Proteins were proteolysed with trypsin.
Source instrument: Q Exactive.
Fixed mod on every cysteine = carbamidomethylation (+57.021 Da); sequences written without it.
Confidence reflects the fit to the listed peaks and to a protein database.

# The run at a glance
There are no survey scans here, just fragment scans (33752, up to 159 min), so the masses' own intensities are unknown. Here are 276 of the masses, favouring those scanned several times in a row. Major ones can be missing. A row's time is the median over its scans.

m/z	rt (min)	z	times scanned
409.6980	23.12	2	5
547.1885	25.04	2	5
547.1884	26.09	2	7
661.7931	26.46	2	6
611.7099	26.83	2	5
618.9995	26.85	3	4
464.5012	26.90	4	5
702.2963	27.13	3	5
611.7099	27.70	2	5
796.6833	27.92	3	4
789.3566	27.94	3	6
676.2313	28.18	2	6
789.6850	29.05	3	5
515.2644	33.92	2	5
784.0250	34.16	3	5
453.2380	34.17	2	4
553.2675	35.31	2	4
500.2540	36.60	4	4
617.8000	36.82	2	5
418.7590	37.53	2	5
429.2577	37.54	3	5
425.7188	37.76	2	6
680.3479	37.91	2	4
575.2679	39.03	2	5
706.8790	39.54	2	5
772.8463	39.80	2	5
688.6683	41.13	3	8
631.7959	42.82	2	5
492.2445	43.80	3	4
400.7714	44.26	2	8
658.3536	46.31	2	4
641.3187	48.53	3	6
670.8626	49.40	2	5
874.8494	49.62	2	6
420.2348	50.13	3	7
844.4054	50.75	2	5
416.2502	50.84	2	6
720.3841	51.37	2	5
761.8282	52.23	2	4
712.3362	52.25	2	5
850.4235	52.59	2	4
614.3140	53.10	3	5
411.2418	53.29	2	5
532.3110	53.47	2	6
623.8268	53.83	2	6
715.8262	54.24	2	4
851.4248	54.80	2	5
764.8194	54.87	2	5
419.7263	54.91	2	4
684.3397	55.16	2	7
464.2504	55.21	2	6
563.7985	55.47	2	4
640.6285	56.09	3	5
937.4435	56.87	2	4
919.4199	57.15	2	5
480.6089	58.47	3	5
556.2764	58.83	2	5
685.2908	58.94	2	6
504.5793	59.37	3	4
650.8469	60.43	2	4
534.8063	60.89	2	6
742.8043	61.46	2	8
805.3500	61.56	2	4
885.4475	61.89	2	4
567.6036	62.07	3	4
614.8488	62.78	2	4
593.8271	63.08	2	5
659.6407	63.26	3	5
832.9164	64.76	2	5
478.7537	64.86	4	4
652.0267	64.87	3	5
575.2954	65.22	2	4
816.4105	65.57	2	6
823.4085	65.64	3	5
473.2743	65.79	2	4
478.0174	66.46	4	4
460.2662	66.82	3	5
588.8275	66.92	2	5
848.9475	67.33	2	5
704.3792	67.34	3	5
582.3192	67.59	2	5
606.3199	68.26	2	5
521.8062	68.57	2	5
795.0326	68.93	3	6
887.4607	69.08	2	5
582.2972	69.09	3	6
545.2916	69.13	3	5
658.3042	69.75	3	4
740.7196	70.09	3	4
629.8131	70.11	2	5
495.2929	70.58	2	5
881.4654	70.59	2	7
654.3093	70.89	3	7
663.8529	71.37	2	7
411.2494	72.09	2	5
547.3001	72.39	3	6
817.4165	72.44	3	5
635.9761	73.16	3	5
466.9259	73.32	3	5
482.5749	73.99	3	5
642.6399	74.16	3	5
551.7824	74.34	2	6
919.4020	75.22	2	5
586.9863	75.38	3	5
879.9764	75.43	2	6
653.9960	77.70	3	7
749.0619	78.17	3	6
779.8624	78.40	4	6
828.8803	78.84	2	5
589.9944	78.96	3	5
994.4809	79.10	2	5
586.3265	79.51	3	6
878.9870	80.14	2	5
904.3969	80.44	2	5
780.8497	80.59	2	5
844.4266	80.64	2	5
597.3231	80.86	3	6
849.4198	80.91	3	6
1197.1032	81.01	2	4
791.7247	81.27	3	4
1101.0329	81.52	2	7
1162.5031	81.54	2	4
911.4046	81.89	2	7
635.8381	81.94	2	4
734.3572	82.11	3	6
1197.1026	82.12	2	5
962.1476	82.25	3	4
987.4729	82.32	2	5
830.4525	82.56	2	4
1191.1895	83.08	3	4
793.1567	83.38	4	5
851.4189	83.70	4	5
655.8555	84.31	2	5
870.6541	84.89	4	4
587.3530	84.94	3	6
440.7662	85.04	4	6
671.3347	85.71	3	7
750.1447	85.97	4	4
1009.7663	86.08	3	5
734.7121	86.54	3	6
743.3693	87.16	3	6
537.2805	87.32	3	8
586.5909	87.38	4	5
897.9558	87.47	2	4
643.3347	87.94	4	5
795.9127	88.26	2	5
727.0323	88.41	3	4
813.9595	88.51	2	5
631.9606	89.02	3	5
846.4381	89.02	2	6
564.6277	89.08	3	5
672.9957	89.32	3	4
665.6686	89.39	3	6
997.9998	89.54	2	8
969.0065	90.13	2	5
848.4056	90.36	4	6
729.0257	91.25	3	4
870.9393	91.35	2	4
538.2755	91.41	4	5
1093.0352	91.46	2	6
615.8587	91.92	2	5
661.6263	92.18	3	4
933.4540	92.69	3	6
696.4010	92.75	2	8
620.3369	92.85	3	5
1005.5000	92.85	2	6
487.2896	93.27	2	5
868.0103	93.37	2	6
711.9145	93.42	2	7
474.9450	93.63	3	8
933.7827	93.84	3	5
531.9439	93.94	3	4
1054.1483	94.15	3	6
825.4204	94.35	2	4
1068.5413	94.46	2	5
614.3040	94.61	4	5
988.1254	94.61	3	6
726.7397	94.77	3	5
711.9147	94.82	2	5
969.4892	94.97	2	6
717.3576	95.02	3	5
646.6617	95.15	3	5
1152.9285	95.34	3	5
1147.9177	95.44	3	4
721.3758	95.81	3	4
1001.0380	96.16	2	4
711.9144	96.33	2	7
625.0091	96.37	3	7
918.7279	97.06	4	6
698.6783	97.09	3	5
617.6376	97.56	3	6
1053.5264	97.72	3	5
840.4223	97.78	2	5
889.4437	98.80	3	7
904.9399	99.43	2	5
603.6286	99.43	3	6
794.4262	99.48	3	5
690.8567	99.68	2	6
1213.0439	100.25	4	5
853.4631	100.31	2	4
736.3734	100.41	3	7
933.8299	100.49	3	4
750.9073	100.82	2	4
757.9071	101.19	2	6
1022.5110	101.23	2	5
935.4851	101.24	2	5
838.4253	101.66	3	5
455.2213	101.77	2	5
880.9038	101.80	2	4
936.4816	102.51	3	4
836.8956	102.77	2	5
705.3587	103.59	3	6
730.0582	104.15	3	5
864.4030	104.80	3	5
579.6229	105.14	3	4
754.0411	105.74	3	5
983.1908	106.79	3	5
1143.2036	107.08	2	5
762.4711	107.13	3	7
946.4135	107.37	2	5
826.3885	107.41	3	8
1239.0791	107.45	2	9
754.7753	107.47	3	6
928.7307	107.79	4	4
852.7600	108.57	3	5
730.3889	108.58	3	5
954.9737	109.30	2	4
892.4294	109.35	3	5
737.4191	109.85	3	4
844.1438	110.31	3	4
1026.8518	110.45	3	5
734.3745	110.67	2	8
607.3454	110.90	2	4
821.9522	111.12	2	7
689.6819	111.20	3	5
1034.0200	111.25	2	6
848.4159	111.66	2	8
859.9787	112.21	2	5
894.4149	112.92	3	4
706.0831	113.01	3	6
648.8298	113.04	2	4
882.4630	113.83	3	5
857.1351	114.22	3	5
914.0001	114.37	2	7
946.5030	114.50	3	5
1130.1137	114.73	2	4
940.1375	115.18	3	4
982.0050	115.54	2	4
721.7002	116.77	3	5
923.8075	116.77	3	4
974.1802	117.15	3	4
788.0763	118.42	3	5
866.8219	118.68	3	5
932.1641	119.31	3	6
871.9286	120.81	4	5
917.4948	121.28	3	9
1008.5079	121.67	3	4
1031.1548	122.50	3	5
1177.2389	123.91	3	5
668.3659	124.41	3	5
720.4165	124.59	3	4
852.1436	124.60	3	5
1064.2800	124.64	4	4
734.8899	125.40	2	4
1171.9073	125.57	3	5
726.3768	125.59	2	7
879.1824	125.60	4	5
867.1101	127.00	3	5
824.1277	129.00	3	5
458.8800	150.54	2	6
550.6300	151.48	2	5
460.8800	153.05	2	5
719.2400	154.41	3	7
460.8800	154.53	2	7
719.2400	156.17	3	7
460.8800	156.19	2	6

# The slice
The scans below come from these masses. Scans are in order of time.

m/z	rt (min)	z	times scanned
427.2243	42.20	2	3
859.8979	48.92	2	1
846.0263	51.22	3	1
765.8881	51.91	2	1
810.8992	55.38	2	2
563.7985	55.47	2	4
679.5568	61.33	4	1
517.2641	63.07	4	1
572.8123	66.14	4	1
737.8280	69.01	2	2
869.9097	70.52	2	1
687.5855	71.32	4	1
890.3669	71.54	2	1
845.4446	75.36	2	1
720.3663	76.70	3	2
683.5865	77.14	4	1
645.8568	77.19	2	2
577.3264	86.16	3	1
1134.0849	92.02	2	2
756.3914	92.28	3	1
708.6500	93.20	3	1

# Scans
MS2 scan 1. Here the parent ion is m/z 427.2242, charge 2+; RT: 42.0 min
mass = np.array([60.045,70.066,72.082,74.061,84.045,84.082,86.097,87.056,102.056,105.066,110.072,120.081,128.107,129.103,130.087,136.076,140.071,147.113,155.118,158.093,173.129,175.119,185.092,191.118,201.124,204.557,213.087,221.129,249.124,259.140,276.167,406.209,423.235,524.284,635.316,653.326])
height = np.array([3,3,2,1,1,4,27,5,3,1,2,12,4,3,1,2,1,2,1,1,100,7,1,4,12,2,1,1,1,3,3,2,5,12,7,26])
Peaks accounted for:
  175.119 y1 +R
  276.167 y2 +T
  423.235 y3 +F
  524.284 y4 +T
  653.326 y5 +E
  201.124 b2 +SI
  158.093 y1-NH3
  259.140 y2-NH3
  406.209 y3-NH3
  635.316 y5-H2O
  60.045 a1
  173.129 a2
  221.129 TF-CO internal
  249.124 TF internal
  74.061 T immonium
  84.045 E-H2O immonium
  86.097 L/I immonium
  102.056 E immonium
  120.081 F immonium
Rank 1: SIETFTR (0.99)

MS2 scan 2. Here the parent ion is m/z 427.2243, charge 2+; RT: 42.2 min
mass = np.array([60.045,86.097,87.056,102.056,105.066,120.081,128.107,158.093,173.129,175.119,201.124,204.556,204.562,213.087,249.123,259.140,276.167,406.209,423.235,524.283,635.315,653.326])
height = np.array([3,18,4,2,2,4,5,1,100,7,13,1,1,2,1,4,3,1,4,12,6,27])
Same precursor as scan 1 and at about the same time. Recurring here: scan 1's b2, y1, y2, y3, y4 and y5.
Peaks accounted for:
  175.119 y1 +R
  276.167 y2 +T
  423.235 y3 +F
  524.283 y4 +T
  653.326 y5 +E
  201.124 b2 +SI
  158.093 y1-NH3
  259.140 y2-NH3
  406.209 y3-NH3
  635.315 y5-H2O
  60.045 a1
  173.129 a2
  249.123 TF internal
  86.097 L/I immonium
  102.056 E immonium
  120.081 F immonium
Rank 1: SIETFTR (0.90)

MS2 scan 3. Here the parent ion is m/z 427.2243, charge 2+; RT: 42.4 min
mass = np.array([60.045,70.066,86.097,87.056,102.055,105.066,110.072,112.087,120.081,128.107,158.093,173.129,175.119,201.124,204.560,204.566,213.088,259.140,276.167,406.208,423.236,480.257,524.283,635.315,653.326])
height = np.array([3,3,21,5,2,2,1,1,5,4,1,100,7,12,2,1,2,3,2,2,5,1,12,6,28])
Same precursor as scan 2 and at about the same time. The peaks in common include that scan's b2, y1, y2, y3, y4 and y5.
Peaks accounted for:
  175.119 y1 +R
  276.167 y2 +T
  423.236 y3 +F
  524.283 y4 +T
  653.326 y5 +E
  201.124 b2 +SI
  158.093 y1-NH3
  259.140 y2-NH3
  406.208 y3-NH3
  635.315 y5-H2O
  60.045 a1
  173.129 a2
  86.097 L/I immonium
  102.055 E immonium
  112.087 R-NH3 immonium
  120.081 F immonium
Rank 1: SIETFTR (0.95)

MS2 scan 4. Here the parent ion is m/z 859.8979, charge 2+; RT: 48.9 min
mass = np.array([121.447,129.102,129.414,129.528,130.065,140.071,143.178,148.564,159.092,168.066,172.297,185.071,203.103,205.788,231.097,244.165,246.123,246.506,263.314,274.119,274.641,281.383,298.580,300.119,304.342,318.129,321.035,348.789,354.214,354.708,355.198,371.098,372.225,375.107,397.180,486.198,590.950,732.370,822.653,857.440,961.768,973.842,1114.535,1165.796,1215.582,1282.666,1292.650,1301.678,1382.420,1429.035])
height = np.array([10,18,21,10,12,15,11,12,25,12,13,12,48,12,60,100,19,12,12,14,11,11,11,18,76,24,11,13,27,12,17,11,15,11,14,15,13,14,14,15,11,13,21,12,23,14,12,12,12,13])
Peaks accounted for:
  244.165 y2 +PK
  372.225 y3 +Q
  857.440 y7
  1114.535 y9 +EQ
  1215.582 y10 +T
  231.097 b2 +TE
  318.129 b3 +S
  129.102 y1-H2O
  354.214 y3-H2O
  355.198 y3-NH3
  300.119 b3-H2O
  486.198 b4-H2O
  203.103 a2
  246.123 SW-CO internal
  274.119 SW internal
  159.092 W immonium
Rank 1: TESWTEQNEEIQPK (0.99)

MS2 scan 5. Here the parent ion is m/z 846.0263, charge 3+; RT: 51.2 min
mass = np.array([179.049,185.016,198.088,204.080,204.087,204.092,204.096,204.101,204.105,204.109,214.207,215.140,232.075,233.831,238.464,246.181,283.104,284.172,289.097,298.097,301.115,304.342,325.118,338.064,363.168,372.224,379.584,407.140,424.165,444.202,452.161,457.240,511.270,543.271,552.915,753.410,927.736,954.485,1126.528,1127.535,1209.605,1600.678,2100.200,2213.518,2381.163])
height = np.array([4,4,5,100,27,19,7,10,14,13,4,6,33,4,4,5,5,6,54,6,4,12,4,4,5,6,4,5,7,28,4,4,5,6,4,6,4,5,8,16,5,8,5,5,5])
Peaks accounted for:
  284.172 y2 +HK
  444.202 y3 +C
  543.271 y4 +V
  753.410 y6 +PL
  954.485 y9 +SGG
  1126.528 y11 +GD
  1600.678 y15
  232.075 b2 +CA
  289.097 b3 +G
  452.161 b4 +Y
  204.080 a2
  424.165 a4
  283.104 EGN-H2O internal
  298.097 CH internal
  301.115 EGN internal
  363.168 AGYA internal
Rank 1: CAGYAEGNIDACQGDSGGPLVCHK (0.90)

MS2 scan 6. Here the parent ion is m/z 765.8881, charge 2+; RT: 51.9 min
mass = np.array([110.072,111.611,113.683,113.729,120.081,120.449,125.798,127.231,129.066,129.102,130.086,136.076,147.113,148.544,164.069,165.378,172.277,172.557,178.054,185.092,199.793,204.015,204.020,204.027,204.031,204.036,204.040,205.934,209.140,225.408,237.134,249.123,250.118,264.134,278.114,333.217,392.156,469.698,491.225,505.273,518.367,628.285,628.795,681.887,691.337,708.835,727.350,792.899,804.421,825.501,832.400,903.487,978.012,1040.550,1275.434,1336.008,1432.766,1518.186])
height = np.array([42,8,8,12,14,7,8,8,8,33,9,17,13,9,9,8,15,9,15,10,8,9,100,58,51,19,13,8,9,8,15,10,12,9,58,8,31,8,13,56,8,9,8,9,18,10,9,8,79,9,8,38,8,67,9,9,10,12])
Peaks accounted for:
  505.273 y5
  691.337 y7 +AD
  804.421 y8 +L
  903.487 y9 +V
  1040.550 y10 +H
  278.114 b2 +NY
  392.156 b3 +N
  491.225 b4 +V
  628.285 b5 +H
  727.350 b6 +V
  250.118 a2
  209.140 VH-CO internal
  237.134 VH internal
  110.072 H immonium
  136.076 Y immonium
Rank 1: NYNVHVLADGVSSR (0.99)

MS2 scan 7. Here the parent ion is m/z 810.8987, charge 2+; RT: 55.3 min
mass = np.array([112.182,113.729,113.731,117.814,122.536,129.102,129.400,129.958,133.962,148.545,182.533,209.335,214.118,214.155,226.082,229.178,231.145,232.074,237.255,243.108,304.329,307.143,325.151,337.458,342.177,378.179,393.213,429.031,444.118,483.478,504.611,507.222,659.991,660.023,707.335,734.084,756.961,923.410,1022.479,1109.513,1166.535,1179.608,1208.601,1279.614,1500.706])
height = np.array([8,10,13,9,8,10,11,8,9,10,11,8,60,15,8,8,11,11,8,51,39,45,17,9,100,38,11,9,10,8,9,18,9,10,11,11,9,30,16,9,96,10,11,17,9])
Peaks accounted for:
  307.143 y2 +CK
  378.179 y3 +A
  507.222 y4 +E
  707.335 y6 +SI
  923.410 y8 +SE
  1022.479 y9 +V
  1109.513 y10 +S
  1166.535 y11 +G
  1279.614 y12 +I
  214.118 b2 +VN
  342.177 b3 +Q
  129.102 y1-H2O
  325.151 b3-NH3
  232.074 AC internal
  243.108 NQ internal
Rank 1: VNQIGSVSESIEACK (0.99)

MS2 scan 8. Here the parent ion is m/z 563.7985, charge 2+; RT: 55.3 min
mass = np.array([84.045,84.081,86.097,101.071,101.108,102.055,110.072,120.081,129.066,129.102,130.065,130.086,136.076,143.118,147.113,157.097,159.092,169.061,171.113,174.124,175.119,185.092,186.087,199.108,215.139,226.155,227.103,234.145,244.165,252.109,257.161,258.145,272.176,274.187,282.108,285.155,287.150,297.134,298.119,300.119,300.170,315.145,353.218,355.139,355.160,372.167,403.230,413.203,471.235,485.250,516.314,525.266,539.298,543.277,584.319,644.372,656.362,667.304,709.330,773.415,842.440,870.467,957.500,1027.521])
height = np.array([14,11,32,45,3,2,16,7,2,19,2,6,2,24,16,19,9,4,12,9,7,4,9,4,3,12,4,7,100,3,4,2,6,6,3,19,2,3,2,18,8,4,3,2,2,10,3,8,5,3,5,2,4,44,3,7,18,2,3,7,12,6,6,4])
Peaks accounted for:
  147.113 y1 +K
  244.165 y2 +P
  543.277 y5 +PSD
  656.362 y6 +L
  842.440 y7 +W
  1027.521 y9 +GQ
  157.097 b2 +VG
  285.155 b3 +Q
  471.235 b4 +W
  584.319 b5 +L
  130.086 y1-NH3
  226.155 y2-H2O
  525.266 y5-H2O
  129.102 a2
  257.161 a3
  185.092 PS internal
  186.087 GQ internal
  272.176 WL-CO internal
  282.108 PSD-H2O internal
  287.150 QW-CO internal
  300.119 PSD internal
  300.170 WL internal
  315.145 QW internal
  372.167 GQW internal
  413.203 LPSD internal
  485.250 GQWL internal
  84.045 Q-NH3 immonium
  84.081 K-NH3 immonium
  86.097 L/I immonium
  101.071 Q immonium
  101.108 K immonium
  159.092 W immonium
Rank 1: VGQWLPSDPK (0.99)

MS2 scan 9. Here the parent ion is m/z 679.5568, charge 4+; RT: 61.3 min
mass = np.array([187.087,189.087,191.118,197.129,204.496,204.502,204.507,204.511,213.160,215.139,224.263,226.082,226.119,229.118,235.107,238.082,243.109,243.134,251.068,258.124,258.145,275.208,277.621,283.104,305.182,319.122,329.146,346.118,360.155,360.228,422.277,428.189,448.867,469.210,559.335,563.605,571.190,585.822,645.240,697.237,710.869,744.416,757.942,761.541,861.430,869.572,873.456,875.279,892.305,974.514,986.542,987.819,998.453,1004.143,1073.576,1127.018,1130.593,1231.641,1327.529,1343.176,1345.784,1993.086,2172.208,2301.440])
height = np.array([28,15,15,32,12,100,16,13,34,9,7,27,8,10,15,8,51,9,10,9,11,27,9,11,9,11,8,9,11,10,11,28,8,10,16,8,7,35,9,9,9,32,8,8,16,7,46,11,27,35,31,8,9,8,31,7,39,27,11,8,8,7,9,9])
Peaks accounted for:
  275.208 y2 +KK
  422.277 y3 +F
  559.335 y4 +H
  744.416 y6 +GQ
  873.456 y7 +E
  986.542 y8 +L
  1073.576 y9 +S
  1130.593 y10 +G
  1231.641 y11 +T
  243.109 b2 +NQ
  428.189 b4 +GQ
  645.240 b6 +CG
  892.305 b8 +SC
  226.082 b2-NH3
  283.104 b3-NH3
  571.190 b5-NH3
  875.279 b8-NH3
  258.145 GSL internal
  346.118 GQC internal
Rank 1: NQGQCGSCWAFSTTGSLEGQHFKK (0.99)

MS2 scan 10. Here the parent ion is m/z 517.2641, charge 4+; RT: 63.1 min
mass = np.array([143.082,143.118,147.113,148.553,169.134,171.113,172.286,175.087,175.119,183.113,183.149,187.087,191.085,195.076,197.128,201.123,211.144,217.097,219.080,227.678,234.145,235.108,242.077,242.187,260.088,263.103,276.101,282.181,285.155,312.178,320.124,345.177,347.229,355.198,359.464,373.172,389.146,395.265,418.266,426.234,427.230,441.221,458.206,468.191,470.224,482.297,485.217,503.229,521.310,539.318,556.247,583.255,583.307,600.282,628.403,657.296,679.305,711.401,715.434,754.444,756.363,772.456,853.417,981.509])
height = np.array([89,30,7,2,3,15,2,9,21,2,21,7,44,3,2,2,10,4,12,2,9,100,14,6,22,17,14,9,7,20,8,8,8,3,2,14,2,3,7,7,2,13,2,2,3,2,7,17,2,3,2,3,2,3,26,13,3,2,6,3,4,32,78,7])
Peaks accounted for:
  175.119 y1 +R
  312.178 y2 +H
  441.221 y3 +E
  556.247 y4 +D
  657.296 y5 +T
  756.363 y6 +V
  853.417 y7 +P
  981.509 y8 +K
  219.080 b2 +SM
  276.101 b3 +G
  503.229 b5 +LN
  600.282 b6 +P
  485.217 b5-H2O
  583.255 b6-NH3
  191.085 a2
  242.077 GSD-H2O internal
  260.088 GSD internal
  285.155 GLN internal
  355.198 PLGS internal
  373.172 LGSD internal
  470.224 PLGSD internal
  583.307 PLGSDL internal
  679.305 PVTDEH internal
Rank 1: SMGLNPLGSDLKPVTDEHR (0.99)

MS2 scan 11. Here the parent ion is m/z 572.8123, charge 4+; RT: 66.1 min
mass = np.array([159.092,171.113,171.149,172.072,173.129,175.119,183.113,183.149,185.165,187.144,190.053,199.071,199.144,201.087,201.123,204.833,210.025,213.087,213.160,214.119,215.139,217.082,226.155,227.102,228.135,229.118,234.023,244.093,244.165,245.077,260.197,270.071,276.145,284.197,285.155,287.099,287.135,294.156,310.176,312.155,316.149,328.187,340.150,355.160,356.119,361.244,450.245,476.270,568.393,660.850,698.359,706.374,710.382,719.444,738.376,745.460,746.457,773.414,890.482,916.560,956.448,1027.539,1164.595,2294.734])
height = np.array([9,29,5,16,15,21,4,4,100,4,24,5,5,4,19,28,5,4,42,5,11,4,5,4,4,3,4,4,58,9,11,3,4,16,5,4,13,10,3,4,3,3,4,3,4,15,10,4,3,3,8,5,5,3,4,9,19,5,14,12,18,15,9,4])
Peaks accounted for:
  260.197 y2 +IK
  361.244 y3 +T
  476.270 y4 +D
  890.482 y8
  1027.539 y9 +H
  1164.595 y10 +H
  660.850 y12++ +GV
  710.382 y13++ +V
  213.160 b2 +LV
  284.197 b3 +A
  738.376 b8-H2O
  185.165 a2
  285.155 AVN internal
  287.099 NGD internal
  294.156 GVH internal
  316.149 DSI internal
  328.187 DIV internal
Rank 1: LVAVNGDSIVGVHHSDIVDTIK (0.90)

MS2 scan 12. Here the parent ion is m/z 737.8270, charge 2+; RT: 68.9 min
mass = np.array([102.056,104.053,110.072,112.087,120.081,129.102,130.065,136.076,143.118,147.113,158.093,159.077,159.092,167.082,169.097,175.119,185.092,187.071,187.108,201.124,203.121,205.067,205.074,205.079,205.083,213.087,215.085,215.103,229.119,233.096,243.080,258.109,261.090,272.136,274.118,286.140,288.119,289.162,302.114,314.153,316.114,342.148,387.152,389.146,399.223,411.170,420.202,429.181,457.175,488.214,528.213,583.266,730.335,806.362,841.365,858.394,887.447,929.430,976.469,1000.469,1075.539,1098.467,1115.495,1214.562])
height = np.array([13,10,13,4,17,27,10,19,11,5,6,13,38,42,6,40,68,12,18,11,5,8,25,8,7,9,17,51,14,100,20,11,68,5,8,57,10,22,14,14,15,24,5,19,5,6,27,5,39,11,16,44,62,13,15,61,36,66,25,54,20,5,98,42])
Peaks accounted for:
  175.119 y1 +R
  289.162 y2 +N
  420.202 y3 +M
  583.266 y4 +Y
  730.335 y5 +F
  858.394 y6 +Q
  929.430 y7 +A
  1000.469 y8 +A
  1115.495 y9 +D
  1214.562 y10 +V
  261.090 b2 +EM
  158.093 y1-NH3
  272.136 y2-NH3
  841.365 y6-NH3
  1098.467 y9-NH3
  243.080 b2-H2O
  342.148 b3-H2O
  457.175 b4-H2O
  528.213 b5-H2O
  102.056 a1
  233.096 a2
  159.077 DA-CO internal
  187.071 DA internal
  187.108 VD-CO internal
  215.103 VD internal
  258.109 DAA internal
  286.140 VDA internal
  104.053 M immonium
  112.087 R-NH3 immonium
  120.081 F immonium
  136.076 Y immonium
Rank 1: EMVDAAQFYMNR (0.99)

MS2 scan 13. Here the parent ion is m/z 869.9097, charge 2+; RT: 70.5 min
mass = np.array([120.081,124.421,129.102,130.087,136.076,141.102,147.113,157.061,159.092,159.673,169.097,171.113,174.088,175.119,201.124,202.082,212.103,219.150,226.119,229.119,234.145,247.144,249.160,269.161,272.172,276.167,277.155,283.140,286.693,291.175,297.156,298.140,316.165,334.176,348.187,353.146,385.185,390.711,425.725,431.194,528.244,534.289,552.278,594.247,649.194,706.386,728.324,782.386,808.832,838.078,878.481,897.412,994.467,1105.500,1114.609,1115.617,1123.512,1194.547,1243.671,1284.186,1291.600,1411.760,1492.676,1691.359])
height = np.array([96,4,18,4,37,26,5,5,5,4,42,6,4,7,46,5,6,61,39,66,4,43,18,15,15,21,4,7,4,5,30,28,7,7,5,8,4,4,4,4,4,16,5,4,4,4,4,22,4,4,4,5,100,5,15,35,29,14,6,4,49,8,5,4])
Peaks accounted for:
  175.119 y1 +R
  276.167 y2 +T
  552.278 y4 +FE
  782.386 y6 +MV
  897.412 y7 +D
  994.467 y8 +P
  1123.512 y9 +Q(+0.98)
  1194.547 y10 +A
  1291.600 y11 +P
  1492.676 y13 +SN
  247.144 b2 +FV
  334.176 b3 +S
  1105.500 y9-H2O
  316.165 b3-H2O
  431.194 b4-NH3
  528.244 b5-NH3
  728.324 b7-NH3
  219.150 a2
  141.102 PA-CO internal
  169.097 PA internal
  174.088 SN-CO internal
  202.082 SN internal
  212.103 NP internal
  283.140 NPA internal
  298.140 PAQ(+0.98) internal
  120.081 F immonium
Rank 1: FVSNPAQ(+0.98)PDMVFETR (0.99)

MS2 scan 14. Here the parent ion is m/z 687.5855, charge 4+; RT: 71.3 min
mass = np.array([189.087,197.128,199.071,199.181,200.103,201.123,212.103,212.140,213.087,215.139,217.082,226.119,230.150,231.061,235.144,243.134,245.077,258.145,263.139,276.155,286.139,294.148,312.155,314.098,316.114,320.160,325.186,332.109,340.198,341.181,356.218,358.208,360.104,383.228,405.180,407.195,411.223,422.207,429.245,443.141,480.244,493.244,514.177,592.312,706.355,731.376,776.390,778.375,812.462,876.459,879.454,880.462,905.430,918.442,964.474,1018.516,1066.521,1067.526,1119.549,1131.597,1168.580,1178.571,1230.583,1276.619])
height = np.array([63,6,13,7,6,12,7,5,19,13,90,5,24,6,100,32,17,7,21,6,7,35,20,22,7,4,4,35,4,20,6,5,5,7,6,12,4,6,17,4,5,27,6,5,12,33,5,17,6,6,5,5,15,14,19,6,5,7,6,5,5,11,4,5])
Peaks accounted for:
  294.148 y2 +M(+15.99)K
  422.207 y3 +Q
  493.244 y4 +A
  592.312 y5 +V
  706.355 y6 +N
  876.459 y8 +GL
  217.082 b2 +TD
  332.109 b3 +D
  230.150 y2-CH4SO
  358.208 y3-CH4SO
  405.180 y3-NH3
  429.245 y4-CH4SO
  812.462 y8-CH4SO
  199.071 b2-H2O
  314.098 b3-H2O
  443.141 b4-H2O
  514.177 b5-H2O
  189.087 a2
  286.139 LDG internal
  316.114 DEA internal
  360.104 DDE internal
Rank 1: TDDEAVEREEEAIRLDGLNVAQM(+15.99)K (0.90)

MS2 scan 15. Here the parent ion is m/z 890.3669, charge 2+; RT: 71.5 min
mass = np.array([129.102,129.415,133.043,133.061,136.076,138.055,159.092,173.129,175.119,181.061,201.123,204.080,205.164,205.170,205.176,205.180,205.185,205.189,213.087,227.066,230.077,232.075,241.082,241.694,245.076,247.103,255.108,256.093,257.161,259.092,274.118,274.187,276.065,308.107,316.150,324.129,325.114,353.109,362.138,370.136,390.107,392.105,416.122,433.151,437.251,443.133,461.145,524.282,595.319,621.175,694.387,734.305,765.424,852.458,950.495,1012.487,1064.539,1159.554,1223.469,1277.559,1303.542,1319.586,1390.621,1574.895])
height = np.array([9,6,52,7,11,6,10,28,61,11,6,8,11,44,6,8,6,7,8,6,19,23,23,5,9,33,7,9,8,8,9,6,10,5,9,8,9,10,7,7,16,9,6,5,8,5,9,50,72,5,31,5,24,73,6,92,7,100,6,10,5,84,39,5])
Peaks accounted for:
  175.119 y1 +R
  274.187 y2 +V
  437.251 y3 +Y
  524.282 y4 +S
  595.319 y5 +A
  694.387 y6 +V
  765.424 y7 +A
  852.458 y8 +S
  1012.487 y9 +C
  1159.554 y10 +F
  1319.586 y11 +C
  1390.621 y12 +A
  230.077 b3 +GGD
  390.107 b4 +C
  461.145 b5 +A
  621.175 b6 +C
  257.161 y2-NH3
  443.133 b5-H2O
  433.151 a5
  204.080 CA-CO internal
  232.075 CA internal
  276.065 DC internal
  308.107 CF internal
  392.105 CAC internal
  133.043 C(cam) immonium
  136.076 Y immonium
Rank 1: GGDCACFCSAVASYVR (0.99)

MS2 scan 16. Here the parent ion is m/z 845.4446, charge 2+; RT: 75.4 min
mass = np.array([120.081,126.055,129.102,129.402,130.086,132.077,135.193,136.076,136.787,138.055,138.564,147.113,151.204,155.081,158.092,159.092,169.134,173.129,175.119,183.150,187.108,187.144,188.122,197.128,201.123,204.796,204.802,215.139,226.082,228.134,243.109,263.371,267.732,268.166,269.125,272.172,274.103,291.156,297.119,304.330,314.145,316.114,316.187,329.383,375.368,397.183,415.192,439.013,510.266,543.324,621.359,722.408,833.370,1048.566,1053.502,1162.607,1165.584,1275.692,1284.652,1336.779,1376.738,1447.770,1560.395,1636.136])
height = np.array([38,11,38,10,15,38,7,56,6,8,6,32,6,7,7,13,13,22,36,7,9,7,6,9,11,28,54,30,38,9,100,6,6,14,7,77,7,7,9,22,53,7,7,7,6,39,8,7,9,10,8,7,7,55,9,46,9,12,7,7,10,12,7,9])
Peaks accounted for:
  147.113 y1 +K
  621.359 y5
  722.408 y6 +T
  1048.566 y9 +PTQ
  1162.607 y10 +N
  1275.692 y11 +I
  1376.738 y12 +T
  1447.770 y13 +A
  243.109 b2 +NQ
  314.145 b3 +A
  415.192 b4 +T
  129.102 y1-H2O
  130.086 y1-NH3
  226.082 b2-NH3
  297.119 b3-NH3
  397.183 b4-H2O
  510.266 b5-H2O
  1165.584 b11-NH3
  187.144 TI-CO internal
  197.128 TI-H2O internal
  215.139 TI internal
  228.134 IN internal
  120.081 F immonium
Rank 1: NQATINPTQTLFDVK (0.99)

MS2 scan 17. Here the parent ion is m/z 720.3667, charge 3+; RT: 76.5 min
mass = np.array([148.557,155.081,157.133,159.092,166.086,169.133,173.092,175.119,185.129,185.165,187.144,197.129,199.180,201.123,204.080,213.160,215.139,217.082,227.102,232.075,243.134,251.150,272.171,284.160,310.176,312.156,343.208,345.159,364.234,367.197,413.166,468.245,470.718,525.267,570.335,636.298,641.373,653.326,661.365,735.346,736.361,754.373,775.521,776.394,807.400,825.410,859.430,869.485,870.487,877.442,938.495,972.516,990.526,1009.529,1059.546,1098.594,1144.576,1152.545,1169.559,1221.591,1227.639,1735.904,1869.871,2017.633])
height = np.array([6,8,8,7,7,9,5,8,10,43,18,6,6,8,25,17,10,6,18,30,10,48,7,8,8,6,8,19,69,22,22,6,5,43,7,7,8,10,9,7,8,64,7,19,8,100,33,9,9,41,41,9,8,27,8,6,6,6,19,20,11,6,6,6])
Peaks accounted for:
  310.176 y2 +YK
  367.197 y3 +G
  468.245 y4 +T
  525.267 y5 +G
  653.326 y6 +Q
  754.373 y7 +T
  825.410 y8 +A
  938.495 y9 +I
  1009.529 y10 +A
  1169.559 y11 +C
  251.150 b2 +IH
  364.234 b3 +L
  661.365 b6 +PEA
  776.394 b7 +D
  877.442 b8 +T
  990.526 b9 +I
  1221.591 b11 +CA
  636.298 y6-NH3
  736.361 y7-H2O
  807.400 y8-H2O
  1152.545 y11-NH3
  859.430 b8-H2O
  972.516 b9-H2O
  155.081 AT-H2O internal
  157.133 AI-CO internal
  173.092 AT internal
  185.129 AI internal
  187.144 TI-CO internal
  197.129 TI-H2O internal
  204.080 CA-CO internal
  215.139 TI internal
  217.082 DT internal
  227.102 PE internal
  232.075 CA internal
  345.159 ICA internal
  413.166 PEAD internal
Rank 1: IHLPEADTICAIATQGTGYK (0.99)

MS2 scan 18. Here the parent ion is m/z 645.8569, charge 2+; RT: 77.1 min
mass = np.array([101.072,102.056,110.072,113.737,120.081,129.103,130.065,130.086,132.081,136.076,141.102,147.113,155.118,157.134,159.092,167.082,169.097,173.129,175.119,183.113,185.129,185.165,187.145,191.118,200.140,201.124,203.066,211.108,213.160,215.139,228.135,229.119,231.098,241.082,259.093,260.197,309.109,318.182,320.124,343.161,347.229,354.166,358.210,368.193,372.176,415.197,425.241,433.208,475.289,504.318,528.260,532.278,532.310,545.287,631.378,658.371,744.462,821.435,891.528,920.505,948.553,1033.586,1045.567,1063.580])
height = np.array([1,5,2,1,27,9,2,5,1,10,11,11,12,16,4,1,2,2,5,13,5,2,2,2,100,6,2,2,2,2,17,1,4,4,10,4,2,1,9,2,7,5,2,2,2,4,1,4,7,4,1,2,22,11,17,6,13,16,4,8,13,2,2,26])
Peaks accounted for:
  147.113 y1 +K
  260.197 y2 +L
  347.229 y3 +S
  475.289 y5 +GA
  532.310 y6 +G
  631.378 y7 +V
  744.462 y8 +L
  891.528 y9 +F
  948.553 y10 +G
  1063.580 y11 +D
  228.135 b2 +NI
  343.161 b3 +D
  129.103 y1-H2O
  130.086 y1-NH3
  1045.567 y11-H2O
  211.108 b2-NH3
  200.140 a2
  173.129 SL-CO internal
  183.113 SL-H2O internal
  185.165 LV-CO internal
  201.124 SL internal
  213.160 LV internal
  229.119 ID internal
  318.182 GFL internal
  320.124 DGF internal
  433.208 IDGF internal
  120.081 F immonium
Rank 1: NIDGFLVGGASLK (0.99)

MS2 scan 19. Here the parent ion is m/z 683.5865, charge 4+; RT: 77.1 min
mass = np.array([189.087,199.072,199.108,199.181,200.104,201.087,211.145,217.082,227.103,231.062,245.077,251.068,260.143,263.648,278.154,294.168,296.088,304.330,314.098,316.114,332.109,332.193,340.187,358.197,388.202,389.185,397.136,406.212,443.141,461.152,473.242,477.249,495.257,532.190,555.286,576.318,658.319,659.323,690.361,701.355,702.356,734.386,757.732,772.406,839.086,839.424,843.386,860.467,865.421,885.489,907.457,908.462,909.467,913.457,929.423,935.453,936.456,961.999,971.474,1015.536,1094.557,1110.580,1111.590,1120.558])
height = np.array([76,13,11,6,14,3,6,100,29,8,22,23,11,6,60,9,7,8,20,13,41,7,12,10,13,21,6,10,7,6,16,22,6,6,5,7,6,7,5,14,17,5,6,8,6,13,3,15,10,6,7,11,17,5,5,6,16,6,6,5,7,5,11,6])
Relative to scan 14, the neutral mass is about 16.00 Da lighter. Recurring here: scan 14's b2 and b3. Moved by the same mass: scan 14's y2 to 278.154, y3 to 406.212, y4 to 477.249, y5 to 576.318, y6 to 690.361.
Peaks accounted for:
  278.154 y2 +MK
  406.212 y3 +Q
  477.249 y4 +A
  576.318 y5 +V
  690.361 y6 +N
  860.467 y8 +GL
  908.462 y16++
  757.732 y20+++
  839.086 y22+++ +DE
  217.082 b2 +TD
  332.109 b3 +D
  461.152 b4 +E
  532.190 b5 +A
  260.143 y2-H2O
  388.202 y3-H2O
  389.185 y3-NH3
  199.072 b2-H2O
  314.098 b3-H2O
  443.141 b4-H2O
  189.087 a2
  200.104 AQ internal
  201.087 EA internal
  231.062 DD internal
  245.077 DE internal
  316.114 DEA internal
  839.424 y22+++ isotope
Rank 1: TDDEAVEREEEAIRLDGLNVAQMK (0.90)
Another precursor seems to contribute: RHPYFYAPELLYYANK, 3+, precursor 682.35. Ions: b2 294.168, y3 332.193, y4 495.257, y5 658.319, b5 701.355, b7 935.453, y9 1110.580

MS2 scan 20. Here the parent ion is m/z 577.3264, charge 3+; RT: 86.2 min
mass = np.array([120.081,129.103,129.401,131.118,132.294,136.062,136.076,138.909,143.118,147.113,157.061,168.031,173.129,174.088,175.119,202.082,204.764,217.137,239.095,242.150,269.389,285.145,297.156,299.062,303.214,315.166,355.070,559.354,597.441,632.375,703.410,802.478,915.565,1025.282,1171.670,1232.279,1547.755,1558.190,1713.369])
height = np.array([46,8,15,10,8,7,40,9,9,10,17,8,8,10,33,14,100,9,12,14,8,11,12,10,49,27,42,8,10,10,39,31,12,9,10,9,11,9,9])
Peaks accounted for:
  175.119 y1 +R
  303.214 y2 +K
  632.375 y5 +LTD
  703.410 y6 +A
  802.478 y7 +V
  915.565 y8 +I
  1171.670 y10 +QQ
  202.082 b2 +NS
  315.166 b3 +L
  297.156 b3-H2O
  174.088 a2
Rank 1: NSLMLQQIVALTDKR (0.99)

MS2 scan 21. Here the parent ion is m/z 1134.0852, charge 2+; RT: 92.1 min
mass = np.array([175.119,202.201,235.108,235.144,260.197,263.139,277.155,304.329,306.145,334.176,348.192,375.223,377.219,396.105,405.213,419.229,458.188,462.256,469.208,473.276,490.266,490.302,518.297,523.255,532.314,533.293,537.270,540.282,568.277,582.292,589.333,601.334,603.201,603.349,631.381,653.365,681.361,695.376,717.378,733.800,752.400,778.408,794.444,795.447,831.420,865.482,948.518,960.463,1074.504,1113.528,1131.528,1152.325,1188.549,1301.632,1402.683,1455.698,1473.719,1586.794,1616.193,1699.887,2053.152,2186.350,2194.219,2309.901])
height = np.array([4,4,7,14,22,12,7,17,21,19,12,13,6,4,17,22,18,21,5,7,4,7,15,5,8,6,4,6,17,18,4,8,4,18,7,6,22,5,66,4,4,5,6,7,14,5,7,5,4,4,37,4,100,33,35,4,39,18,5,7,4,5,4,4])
Peaks accounted for:
  260.197 y2 +IK
  375.223 y3 +D
  462.256 y4 +S
  533.293 y5 +A
  717.378 y7 +PS
  831.420 y8 +N
  960.463 y9 +E
  1074.504 y10 +N
  1131.528 y11 +G
  1188.549 y12 +G
  1301.632 y13 +L
  1402.683 y14 +T
  1473.719 y15 +A
  1586.794 y16 +L
  1699.887 y17 +L
  263.139 b2 +YV
  334.176 b3 +A
  405.213 b4 +A
  568.277 b5 +Y
  681.361 b6 +L
  794.444 b7 +L
  865.482 b8 +A
  1455.698 y15-H2O
  948.518 b9-H2O
  235.144 a2
  377.219 a4
  540.282 a5
  653.365 a6
  235.108 AY internal
  277.155 YL internal
  306.145 AAY internal
  348.192 AYL internal
  419.229 AAYL internal
  458.188 PSASD internal
Rank 1: YVAAYLLATLGGNENPSASDIK (0.99)

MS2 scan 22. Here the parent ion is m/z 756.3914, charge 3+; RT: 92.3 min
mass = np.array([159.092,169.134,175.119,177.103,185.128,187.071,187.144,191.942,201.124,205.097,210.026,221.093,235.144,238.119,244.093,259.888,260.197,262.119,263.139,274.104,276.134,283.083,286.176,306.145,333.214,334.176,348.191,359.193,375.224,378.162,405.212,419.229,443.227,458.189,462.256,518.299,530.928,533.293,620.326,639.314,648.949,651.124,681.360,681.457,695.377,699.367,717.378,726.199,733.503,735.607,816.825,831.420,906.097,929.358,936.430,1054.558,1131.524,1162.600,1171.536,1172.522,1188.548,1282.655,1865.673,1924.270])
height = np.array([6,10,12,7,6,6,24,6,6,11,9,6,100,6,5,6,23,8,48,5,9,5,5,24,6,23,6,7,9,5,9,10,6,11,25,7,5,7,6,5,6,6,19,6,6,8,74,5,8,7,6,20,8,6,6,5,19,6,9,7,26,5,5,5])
Same neutral mass as scan 21, in a different charge state and at about the same time. Shared peaks include that scan's y2, y3, y4, y5, y7, y8, y11 and y12.
Peaks accounted for:
  260.197 y2 +IK
  375.224 y3 +D
  462.256 y4 +S
  533.293 y5 +A
  620.326 y6 +S
  717.378 y7 +P
  359.193 y7++
  831.420 y8 +N
  1131.524 y11 +GNE
  1188.548 y12 +G
  263.139 b2 +YV
  334.176 b3 +A
  405.212 b4 +A
  681.360 b6 +YL
  699.367 y7-H2O
  235.144 a2
  185.128 LA internal
  244.093 NE internal
  274.104 ASD internal
  286.176 LAT internal
  306.145 AAY internal
  348.191 AYL internal
  419.229 AAYL internal
  458.189 PSASD internal
Rank 1: YVAAYLLATLGGNENPSASDIK (0.99)

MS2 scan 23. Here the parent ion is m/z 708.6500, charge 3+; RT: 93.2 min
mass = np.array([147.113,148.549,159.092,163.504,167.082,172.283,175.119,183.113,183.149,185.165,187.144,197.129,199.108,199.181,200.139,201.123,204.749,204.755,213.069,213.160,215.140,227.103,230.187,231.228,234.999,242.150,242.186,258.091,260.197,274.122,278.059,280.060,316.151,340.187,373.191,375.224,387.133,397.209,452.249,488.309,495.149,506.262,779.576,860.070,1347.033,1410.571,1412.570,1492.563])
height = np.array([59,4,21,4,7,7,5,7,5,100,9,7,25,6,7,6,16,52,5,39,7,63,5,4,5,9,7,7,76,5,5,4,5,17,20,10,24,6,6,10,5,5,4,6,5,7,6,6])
Peaks accounted for: no ion series assigned
Rank 1: unidentified

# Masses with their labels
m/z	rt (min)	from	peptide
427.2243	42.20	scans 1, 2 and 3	SIETFTR
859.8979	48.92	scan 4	TESWTEQNEEIQPK
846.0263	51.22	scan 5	CAGYAEGNIDACQGDSGGPLVCHK
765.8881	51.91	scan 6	NYNVHVLADGVSSR
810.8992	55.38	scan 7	VNQIGSVSESIEACK
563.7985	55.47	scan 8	VGQWLPSDPK
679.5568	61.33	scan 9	NQGQCGSCWAFSTTGSLEGQHFKK
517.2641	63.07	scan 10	SMGLNPLGSDLKPVTDEHR
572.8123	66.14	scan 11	LVAVNGDSIVGVHHSDIVDTIK
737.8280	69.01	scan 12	EMVDAAQFYMNR
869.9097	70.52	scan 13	FVSNPAQ(+0.98)PDMVFETR
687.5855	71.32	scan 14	TDDEAVEREEEAIRLDGLNVAQM(+15.99)K
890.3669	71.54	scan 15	GGDCACFCSAVASYVR
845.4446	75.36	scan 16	NQATINPTQTLFDVK
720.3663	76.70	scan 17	IHLPEADTICAIATQGTGYK
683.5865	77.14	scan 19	TDDEAVEREEEAIRLDGLNVAQMK
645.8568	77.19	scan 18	NIDGFLVGGASLK
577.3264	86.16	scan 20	NSLMLQQIVALTDKR
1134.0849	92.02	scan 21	YVAAYLLATLGGNENPSASDIK
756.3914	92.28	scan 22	YVAAYLLATLGGNENPSASDIK
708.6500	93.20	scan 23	unassigned